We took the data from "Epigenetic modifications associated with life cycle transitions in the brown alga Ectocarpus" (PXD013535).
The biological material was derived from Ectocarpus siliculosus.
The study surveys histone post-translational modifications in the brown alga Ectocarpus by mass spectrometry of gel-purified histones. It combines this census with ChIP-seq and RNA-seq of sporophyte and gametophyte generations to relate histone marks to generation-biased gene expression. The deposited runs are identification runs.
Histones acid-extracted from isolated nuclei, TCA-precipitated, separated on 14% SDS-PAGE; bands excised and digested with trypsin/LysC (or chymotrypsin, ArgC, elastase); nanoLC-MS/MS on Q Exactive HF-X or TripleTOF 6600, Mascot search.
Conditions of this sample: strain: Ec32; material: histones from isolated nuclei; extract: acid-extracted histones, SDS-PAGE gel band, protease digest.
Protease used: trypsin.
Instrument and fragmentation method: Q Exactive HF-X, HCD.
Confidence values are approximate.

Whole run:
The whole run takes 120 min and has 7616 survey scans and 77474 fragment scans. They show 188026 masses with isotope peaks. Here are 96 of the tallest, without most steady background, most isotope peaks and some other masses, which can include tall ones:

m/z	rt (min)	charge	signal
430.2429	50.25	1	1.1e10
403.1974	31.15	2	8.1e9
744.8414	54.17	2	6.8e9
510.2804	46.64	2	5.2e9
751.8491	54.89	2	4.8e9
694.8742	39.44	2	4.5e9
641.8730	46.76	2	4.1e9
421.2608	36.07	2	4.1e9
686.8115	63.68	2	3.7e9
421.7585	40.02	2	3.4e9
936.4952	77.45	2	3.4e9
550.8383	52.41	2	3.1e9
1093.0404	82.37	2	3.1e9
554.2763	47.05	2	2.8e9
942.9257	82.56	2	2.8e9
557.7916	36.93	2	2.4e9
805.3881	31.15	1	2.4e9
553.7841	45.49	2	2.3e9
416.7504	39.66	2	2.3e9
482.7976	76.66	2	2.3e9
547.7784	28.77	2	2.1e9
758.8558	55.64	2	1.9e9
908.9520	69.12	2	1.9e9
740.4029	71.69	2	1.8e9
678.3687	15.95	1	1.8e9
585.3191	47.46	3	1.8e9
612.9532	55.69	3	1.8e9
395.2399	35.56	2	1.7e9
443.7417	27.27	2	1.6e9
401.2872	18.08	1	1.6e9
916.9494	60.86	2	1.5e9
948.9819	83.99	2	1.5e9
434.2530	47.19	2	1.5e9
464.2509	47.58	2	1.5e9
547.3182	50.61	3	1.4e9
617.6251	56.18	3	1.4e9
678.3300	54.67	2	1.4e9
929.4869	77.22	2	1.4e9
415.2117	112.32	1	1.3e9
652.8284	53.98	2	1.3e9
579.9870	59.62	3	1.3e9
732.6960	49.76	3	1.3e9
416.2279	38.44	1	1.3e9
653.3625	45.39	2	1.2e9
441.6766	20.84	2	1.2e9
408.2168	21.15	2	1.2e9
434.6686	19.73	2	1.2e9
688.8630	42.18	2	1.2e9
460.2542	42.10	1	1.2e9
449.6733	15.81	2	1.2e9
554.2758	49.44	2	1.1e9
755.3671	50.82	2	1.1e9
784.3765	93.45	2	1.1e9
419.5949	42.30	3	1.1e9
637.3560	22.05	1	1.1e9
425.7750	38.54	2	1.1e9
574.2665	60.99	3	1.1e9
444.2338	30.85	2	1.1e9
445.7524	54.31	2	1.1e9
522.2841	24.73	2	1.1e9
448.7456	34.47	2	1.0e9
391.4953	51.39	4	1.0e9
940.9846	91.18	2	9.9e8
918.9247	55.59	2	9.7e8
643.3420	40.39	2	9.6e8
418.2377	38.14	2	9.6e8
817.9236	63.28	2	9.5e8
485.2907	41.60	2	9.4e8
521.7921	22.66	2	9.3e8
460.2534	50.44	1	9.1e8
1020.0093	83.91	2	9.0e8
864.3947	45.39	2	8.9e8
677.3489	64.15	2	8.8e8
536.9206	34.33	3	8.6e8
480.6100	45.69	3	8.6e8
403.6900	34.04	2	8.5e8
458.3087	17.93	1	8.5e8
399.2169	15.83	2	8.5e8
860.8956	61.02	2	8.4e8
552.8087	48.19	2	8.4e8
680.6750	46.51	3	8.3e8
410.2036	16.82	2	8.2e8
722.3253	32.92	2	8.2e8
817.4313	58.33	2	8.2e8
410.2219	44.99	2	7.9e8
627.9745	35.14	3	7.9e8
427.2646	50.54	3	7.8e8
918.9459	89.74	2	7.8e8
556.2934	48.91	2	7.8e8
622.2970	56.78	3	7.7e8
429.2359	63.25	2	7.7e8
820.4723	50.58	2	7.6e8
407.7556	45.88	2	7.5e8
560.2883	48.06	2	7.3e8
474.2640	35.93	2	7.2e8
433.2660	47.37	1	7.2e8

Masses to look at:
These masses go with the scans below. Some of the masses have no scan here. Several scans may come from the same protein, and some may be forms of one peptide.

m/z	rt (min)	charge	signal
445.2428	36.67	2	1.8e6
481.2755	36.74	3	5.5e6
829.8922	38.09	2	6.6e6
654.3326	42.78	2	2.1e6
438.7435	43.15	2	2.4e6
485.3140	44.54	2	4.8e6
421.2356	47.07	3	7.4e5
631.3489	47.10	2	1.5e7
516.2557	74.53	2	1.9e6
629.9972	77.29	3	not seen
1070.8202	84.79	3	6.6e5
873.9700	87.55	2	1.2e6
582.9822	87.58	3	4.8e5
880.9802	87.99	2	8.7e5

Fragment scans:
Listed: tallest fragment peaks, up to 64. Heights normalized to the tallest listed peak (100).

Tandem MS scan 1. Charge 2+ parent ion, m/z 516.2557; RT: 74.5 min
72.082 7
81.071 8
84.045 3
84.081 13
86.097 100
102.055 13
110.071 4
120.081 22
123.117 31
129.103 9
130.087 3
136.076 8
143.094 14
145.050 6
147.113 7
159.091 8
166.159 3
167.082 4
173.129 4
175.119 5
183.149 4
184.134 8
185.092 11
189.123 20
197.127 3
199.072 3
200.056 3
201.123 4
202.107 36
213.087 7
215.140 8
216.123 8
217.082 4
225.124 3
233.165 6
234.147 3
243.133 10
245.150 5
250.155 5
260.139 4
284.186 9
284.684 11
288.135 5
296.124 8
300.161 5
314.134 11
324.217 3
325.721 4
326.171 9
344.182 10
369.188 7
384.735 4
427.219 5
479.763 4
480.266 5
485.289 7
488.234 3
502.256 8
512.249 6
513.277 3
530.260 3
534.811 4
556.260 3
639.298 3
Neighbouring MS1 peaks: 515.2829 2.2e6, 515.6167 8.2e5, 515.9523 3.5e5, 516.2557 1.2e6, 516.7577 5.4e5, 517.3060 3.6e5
Fragment matches:
y2 +LG 189.123
y5 +PSE 502.256
b2 +LE 243.133
b3 +T 344.182
b4 +W 530.260
y3-H2O 300.161
b2-H2O 225.124
b3-H2O 326.171
b4-H2O 512.249
a2 215.140
PSE-H2O internal 296.124
PSE internal 314.134
PSEL internal 427.219
E-H2O immonium 84.045
L/I immonium 86.097
E immonium 102.055
W immonium 159.091
Peptide call: LETWPSELG
Confidence: 50%
Other contenders: nothing close
Source protein: N-acetyltransferase domain-containing protein (Esi_0133_0004, D7FJC5), if the peptide is right

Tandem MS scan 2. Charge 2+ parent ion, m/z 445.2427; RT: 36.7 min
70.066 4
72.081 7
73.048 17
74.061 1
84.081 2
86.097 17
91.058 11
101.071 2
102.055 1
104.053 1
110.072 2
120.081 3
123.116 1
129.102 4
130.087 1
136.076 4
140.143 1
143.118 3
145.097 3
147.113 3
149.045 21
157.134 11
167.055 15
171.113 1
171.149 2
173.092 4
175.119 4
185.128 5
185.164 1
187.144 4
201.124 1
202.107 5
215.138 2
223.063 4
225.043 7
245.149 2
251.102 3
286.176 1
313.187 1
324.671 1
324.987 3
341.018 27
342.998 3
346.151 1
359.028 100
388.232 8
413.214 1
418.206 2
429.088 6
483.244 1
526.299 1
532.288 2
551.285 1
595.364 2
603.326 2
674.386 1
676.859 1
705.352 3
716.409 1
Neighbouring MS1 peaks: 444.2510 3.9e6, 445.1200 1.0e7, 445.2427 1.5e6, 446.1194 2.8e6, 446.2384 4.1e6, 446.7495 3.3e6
Fragment matches:
y1 +K 147.113
y4 +EFQ 551.285
y5^2 +P 324.671
y6 +G 705.352
b2 +AL 185.128
y1-H2O 129.102
y1-NH3 130.087
a2 157.134
P immonium 70.066
K-NH3 immonium 84.081
L/I immonium 86.097
Q immonium 101.071
E immonium 102.055
F immonium 120.081
Peptide call: ALGPEFQK
Confidence: 90%
Other contenders: nothing close
Source protein: PIN domain-containing protein (Esi_0030_0044, D8LKG1)

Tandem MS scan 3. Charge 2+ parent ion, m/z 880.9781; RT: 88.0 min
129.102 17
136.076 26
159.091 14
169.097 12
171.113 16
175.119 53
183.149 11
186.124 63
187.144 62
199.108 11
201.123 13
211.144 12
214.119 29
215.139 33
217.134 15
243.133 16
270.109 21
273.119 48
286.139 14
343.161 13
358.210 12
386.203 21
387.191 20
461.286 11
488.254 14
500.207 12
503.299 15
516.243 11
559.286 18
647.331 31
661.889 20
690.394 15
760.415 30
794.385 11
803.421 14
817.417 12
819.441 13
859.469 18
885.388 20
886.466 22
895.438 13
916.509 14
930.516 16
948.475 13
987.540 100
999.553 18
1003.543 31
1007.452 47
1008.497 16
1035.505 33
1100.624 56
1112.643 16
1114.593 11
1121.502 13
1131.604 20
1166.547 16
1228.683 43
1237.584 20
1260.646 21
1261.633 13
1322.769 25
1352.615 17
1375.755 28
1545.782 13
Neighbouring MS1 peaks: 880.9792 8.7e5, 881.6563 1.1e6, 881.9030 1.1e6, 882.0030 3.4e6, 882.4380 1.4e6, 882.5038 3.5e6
Fragment matches:
y1 +R 175.119
y6 647.331
y7 +L 760.415
y9 +AV 930.516
y10 +G 987.540
y11 +L 1100.624
y12 +Q 1228.683
y13 +F 1375.755
b3 +TGN 273.119
b4 +L 386.203
b5-NH3 516.243
a4 358.210
Peptide call: TGNLFQLGAVLGC(+71.04)AAVR
Confidence: 70%
Other contenders: nothing close
Source protein: N-acetyltransferase domain-containing protein (Esi_0133_0004, D7FJC5), if the peptide is right

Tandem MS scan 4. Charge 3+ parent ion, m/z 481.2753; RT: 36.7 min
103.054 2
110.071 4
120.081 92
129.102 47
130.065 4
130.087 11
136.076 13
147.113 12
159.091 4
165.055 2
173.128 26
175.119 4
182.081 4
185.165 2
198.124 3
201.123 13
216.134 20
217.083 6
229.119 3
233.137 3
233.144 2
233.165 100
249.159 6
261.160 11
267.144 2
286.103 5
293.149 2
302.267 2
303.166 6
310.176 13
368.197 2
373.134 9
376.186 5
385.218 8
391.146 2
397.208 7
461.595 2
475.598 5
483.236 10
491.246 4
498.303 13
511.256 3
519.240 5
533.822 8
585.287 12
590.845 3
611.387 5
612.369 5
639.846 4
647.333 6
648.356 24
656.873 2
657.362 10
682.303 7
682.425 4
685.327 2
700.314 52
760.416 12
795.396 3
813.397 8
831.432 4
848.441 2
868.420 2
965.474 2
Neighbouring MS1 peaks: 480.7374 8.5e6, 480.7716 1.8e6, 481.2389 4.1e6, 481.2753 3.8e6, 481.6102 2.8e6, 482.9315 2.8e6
Fragment matches:
y1 +K 147.113
y3 +ND 376.186
y7 831.432
b3 +RVE 385.218
b4 +L 498.303
b5 +L 611.387
b6 +A 682.425
b9^2 +IRD 533.822
b10^2 +N 590.845
b11^2 +D 648.356
y1-H2O 129.102
y1-NH3 130.087
b2-NH3^2 120.081
b11-NH3^2 639.846
precursor-NH3^3 475.598
Peptide call: RVELLAIRDNDK
Confidence: 99%
Other contenders: nothing close
Source protein: N-acetyltransferase domain-containing protein (Esi_0133_0004, D7FJC5)

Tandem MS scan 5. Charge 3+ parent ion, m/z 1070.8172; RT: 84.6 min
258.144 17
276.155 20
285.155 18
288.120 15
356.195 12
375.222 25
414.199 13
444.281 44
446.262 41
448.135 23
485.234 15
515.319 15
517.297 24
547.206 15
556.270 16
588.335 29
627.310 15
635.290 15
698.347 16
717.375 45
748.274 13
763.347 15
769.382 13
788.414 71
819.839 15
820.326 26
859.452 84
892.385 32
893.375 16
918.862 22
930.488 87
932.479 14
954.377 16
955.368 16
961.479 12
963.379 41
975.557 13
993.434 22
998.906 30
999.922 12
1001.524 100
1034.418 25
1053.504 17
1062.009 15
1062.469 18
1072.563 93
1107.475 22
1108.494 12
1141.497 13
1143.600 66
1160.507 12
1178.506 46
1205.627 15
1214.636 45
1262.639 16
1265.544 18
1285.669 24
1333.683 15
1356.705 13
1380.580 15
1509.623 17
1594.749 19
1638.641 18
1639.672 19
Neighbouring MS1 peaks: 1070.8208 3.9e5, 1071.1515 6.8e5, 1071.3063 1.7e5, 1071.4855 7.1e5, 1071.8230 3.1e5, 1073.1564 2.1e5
Fragment matches:
y2 +EK 276.155
y3 +V 375.222
y4 +A 446.262
y5 +A 517.297
y6 +A 588.335
y7 +E 717.375
y8 +A 788.414
y9 +A 859.452
y10 +A 930.488
y11 +A 1001.524
y12 +A 1072.563
y13 +A 1143.600
y14 +A 1214.636
y15 +A 1285.669
y16 +A 1356.705
b5 635.290
b6 +Q 763.347
b7 +E 892.385
b8 +T 993.434
b9 +N 1107.475
b10 +A 1178.506
b11 +S 1265.544
b12 +D 1380.580
b13 +E 1509.623
y2-H2O 258.144
b10-H2O 1160.507
AAAA internal 285.155
SEA internal 288.120
Peptide call: WTSLM(+15.99)QETNASDEESEAAAAAAAAAEAAAVEK
Confidence: 99%
Other contenders: nothing close
Source protein: N-acetyltransferase domain-containing protein (Esi_0133_0004, D7FJC5)

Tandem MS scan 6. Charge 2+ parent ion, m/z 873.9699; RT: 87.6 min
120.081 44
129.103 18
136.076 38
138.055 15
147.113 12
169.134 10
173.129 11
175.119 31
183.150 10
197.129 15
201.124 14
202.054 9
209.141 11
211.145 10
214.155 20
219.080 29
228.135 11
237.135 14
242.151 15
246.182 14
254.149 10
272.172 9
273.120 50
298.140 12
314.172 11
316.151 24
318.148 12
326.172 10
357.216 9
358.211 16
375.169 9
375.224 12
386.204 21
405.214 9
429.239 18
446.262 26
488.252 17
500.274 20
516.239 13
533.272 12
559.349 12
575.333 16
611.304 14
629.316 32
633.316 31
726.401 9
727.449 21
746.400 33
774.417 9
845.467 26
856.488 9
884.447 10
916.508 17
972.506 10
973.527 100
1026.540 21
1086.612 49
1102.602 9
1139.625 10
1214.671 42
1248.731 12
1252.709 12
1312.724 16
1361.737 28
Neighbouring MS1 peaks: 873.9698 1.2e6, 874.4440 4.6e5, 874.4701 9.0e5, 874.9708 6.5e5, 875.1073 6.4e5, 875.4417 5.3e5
Fragment matches:
y1 +R 175.119
y6 633.316
y7 +L 746.400
y8 +V 845.467
y9 +A 916.508
y10 +G 973.527
y11 +L 1086.612
y12 +Q 1214.671
y13 +F 1361.737
b3 +TGN 273.120
b4 +L 386.204
b5 +F 533.272
b7 +QL 774.417
a4 358.211
QL-CO internal 214.155
NL internal 228.135
QL internal 242.151
F immonium 120.081
Peptide call: TGNLFQLGAVLGC(+57.02)AAVR
Confidence: 99%
Other contenders: nothing close
Source protein: N-acetyltransferase domain-containing protein (Esi_0133_0004, D7FJC5)

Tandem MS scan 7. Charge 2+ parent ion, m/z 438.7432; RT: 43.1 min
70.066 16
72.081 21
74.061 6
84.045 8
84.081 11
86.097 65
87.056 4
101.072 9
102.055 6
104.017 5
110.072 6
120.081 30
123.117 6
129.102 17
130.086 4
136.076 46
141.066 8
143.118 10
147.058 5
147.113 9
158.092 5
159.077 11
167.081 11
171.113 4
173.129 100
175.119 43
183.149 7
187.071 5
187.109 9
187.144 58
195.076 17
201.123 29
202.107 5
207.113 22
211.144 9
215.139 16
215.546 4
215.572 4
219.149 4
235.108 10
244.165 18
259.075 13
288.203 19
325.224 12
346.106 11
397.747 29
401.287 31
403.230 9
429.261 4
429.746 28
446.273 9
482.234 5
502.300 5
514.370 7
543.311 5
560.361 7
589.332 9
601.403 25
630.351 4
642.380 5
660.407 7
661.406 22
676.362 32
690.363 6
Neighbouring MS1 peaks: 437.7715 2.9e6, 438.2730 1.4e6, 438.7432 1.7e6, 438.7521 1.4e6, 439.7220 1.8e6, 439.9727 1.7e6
Fragment matches:
y1 +R 175.119
y3 +LD 403.230
y4 +V 502.300
y5 +S 589.332
y6 +S 676.362
b2 +SL 201.123
y1-NH3 158.092
a2 173.129
V immonium 72.081
L/I immonium 86.097
Peptide call: SLSSVLDR
Confidence: 99%
Other contenders: nothing close
Source protein: Riboflavin synthase (Esi_0361_0011, D8LLH0)

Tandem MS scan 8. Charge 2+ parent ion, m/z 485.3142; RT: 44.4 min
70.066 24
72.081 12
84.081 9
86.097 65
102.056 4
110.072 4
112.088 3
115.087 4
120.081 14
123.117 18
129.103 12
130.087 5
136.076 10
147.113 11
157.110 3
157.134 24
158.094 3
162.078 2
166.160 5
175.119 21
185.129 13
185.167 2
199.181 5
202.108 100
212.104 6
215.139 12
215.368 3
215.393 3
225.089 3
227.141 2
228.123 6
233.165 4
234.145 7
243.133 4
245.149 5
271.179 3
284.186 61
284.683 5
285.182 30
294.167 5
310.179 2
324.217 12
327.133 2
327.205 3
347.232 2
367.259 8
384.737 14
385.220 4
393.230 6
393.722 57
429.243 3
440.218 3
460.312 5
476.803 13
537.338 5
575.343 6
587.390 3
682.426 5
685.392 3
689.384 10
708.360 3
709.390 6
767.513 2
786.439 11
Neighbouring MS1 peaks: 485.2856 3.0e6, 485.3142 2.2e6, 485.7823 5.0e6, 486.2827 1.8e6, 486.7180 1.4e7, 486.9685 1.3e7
Fragment matches:
y1 +R 175.119
b3 +RVE 385.220
b6 +LLA 682.426
y1-H2O 157.110
y1-NH3 158.094
y2-NH3 271.179
precursor-NH3^2 476.803
V immonium 72.081
L/I immonium 86.097
E immonium 102.056
R-NH3 immonium 112.088
Peptide call: RVELLAIR
Confidence: 90%
Other contenders: nothing close
Source protein: N-acetyltransferase domain-containing protein (Esi_0133_0004, D7FJC5)

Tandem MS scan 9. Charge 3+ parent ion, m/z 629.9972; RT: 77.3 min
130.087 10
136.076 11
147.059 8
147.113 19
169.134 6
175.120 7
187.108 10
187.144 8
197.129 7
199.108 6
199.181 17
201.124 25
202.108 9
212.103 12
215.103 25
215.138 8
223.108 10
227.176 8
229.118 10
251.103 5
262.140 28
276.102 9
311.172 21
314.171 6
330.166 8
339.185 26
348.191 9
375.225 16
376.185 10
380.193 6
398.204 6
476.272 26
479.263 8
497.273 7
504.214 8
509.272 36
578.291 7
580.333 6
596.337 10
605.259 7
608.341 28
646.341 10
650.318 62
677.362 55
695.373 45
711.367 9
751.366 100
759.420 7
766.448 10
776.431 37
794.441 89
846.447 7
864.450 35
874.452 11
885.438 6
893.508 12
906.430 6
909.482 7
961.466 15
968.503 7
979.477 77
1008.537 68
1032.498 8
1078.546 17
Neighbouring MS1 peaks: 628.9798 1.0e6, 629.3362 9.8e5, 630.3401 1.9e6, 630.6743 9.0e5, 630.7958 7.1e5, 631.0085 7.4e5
Fragment matches: nothing assigned
Peptide call: not identified

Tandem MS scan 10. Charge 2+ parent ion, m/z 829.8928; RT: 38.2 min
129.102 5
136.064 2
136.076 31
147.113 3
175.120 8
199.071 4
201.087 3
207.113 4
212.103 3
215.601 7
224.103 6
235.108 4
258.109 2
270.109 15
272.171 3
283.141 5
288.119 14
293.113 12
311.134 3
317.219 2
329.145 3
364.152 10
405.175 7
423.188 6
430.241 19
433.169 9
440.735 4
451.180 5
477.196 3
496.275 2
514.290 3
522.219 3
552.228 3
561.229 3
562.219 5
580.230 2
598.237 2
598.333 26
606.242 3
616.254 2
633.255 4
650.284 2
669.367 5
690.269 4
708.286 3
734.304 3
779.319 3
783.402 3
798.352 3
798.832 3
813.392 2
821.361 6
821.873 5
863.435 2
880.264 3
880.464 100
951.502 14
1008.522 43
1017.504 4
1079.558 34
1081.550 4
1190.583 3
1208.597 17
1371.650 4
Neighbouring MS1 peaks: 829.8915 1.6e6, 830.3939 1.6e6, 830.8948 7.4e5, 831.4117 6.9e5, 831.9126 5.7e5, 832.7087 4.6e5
Fragment matches:
y1 +R 175.120
y4 +PGT 430.241
y6 +PA 598.333
y7 +A 669.367
y8 +N 783.402
y9 +P 880.464
y9^2 440.735
y10 +A 951.502
y11 +G 1008.522
y12 +A 1079.558
y13 +E 1208.597
y14 +Y 1371.650
b3 +ESA 288.119
b4 +Y 451.180
b5 +E 580.230
b7 +AG 708.286
b8 +A 779.319
y9-NH3 863.435
y13-H2O 1190.583
b2-H2O 199.071
b3-H2O 270.109
b4-H2O 433.169
b5-H2O 562.219
b6-H2O 633.255
b7-H2O 690.269
a4 423.188
a5 552.228
EA internal 201.087
AY-CO internal 207.113
PN internal 212.103
AY internal 235.108
EAG internal 258.109
APN internal 283.141
YE internal 293.113
EAGA internal 329.145
AYE internal 364.152
Y immonium 136.076
Peptide call: ESAYEAGAPNAPAPGTR
Confidence: 99%
Other contenders: nothing close
Source protein: N-acetyltransferase domain-containing protein (Esi_0133_0004, D7FJC5)

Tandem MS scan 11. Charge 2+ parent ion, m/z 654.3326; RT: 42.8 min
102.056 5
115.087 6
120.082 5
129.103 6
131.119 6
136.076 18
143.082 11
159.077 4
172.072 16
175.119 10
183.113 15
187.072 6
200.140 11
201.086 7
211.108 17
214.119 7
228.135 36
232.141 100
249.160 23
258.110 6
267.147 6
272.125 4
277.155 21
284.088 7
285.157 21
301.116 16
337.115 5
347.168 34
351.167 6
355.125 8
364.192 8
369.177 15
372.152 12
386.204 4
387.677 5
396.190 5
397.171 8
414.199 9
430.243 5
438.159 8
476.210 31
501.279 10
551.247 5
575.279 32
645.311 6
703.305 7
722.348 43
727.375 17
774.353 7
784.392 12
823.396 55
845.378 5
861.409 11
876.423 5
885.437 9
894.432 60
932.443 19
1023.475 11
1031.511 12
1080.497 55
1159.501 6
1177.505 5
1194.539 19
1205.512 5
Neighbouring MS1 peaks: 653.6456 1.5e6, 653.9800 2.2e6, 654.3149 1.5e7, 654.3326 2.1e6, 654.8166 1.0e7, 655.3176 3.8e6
Fragment matches:
y1 +R 175.119
y7 861.409
y8 +A 932.443
y9 +V 1031.511
b2 +YL 277.155
a2 249.160
E immonium 102.056
Y immonium 136.076
Peptide call: YLVASQDENLR
Confidence: 65%
Other contenders: nothing close
Source protein: PIN domain-containing protein (Esi_0030_0044, D8LKG1), if the peptide is right

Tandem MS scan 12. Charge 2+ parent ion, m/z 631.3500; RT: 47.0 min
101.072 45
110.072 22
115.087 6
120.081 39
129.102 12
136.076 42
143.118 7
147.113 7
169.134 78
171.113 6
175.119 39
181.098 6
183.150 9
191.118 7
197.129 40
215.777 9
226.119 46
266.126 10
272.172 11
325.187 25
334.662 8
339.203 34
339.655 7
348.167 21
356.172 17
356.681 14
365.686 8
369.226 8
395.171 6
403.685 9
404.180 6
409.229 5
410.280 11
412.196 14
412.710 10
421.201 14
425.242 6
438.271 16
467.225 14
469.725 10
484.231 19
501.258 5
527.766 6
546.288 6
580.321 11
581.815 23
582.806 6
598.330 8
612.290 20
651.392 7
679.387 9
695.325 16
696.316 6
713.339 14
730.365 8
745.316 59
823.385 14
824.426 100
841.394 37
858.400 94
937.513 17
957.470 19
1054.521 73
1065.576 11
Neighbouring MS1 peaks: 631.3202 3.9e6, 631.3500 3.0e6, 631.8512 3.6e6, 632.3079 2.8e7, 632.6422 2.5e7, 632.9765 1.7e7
Fragment matches:
y1 +R 175.119
y2 +P 272.172
y3 +P 369.226
y6 +GAT 598.330
y8 +PE 824.426
y9 +L 937.513
y10 +Q 1065.576
y11^2 +P 581.815
b2 +VP 197.129
b3 +Q 325.187
b4 +L 438.271
y6-H2O 580.321
a2 169.134
PQL internal 339.203
Q immonium 101.072
Peptide call: VPQLPEGATPPR
Confidence: 99%
Other contenders: nothing close
Source protein: Rieske domain-containing protein (Esi_0120_0021, D7FIF8)
Apparently also in the isolation window: AFHQQTQPVIDYYER (3+), giving b3 356.172, y3 467.225, b4 484.231, b5 612.290, b6 713.339, y5 745.316, b7 841.394, y6 858.400, y7 957.470, y8 1054.521

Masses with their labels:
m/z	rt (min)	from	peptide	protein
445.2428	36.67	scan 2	ALGPEFQK	PIN domain-containing protein (D8LKG1)
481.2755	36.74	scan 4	RVELLAIRDNDK	N-acetyltransferase domain-containing protein (D7FJC5)
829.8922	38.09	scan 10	ESAYEAGAPNAPAPGTR	N-acetyltransferase domain-containing protein (D7FJC5)
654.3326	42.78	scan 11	YLVASQDENLR (uncertain)	PIN domain-containing protein (D8LKG1), if the peptide is right
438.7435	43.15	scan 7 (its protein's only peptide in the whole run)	SLSSVLDR	Riboflavin synthase (D8LLH0) (rests on one peptide)
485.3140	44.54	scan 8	RVELLAIR	N-acetyltransferase domain-containing protein (D7FJC5)
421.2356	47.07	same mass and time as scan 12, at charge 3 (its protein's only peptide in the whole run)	VPQLPEGATPPR	Rieske domain-containing protein (D7FIF8) (rests on one peptide)
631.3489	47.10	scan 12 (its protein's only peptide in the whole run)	VPQLPEGATPPR	Rieske domain-containing protein (D7FIF8) (rests on one peptide)
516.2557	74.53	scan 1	LETWPSELG (only a guess)	N-acetyltransferase domain-containing protein (D7FJC5), if the peptide is right
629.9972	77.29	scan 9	unknown	-
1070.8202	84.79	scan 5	WTSLM(+15.99)QETNASDEESEAAAAAAAAAEAAAVEK	N-acetyltransferase domain-containing protein (D7FJC5)
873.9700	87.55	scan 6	TGNLFQLGAVLGC(+57.02)AAVR	N-acetyltransferase domain-containing protein (D7FJC5)
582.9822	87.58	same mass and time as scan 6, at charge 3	TGNLFQLGAVLGC(+57.02)AAVR	N-acetyltransferase domain-containing protein (D7FJC5)
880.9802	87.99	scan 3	TGNLFQLGAVLGC(+71.04)AAVR (uncertain)	N-acetyltransferase domain-containing protein (D7FJC5), if the peptide is right

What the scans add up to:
- Scans 4, 5, 6, 8 and 10: 5 peptides of N-acetyltransferase domain-containing protein (Esi_0133_0004, D7FJC5). These scans cover residues 169-185, 193-209, 218-229 and 280-311 of its 320 residues. Scans 1 and 3 may belong here too.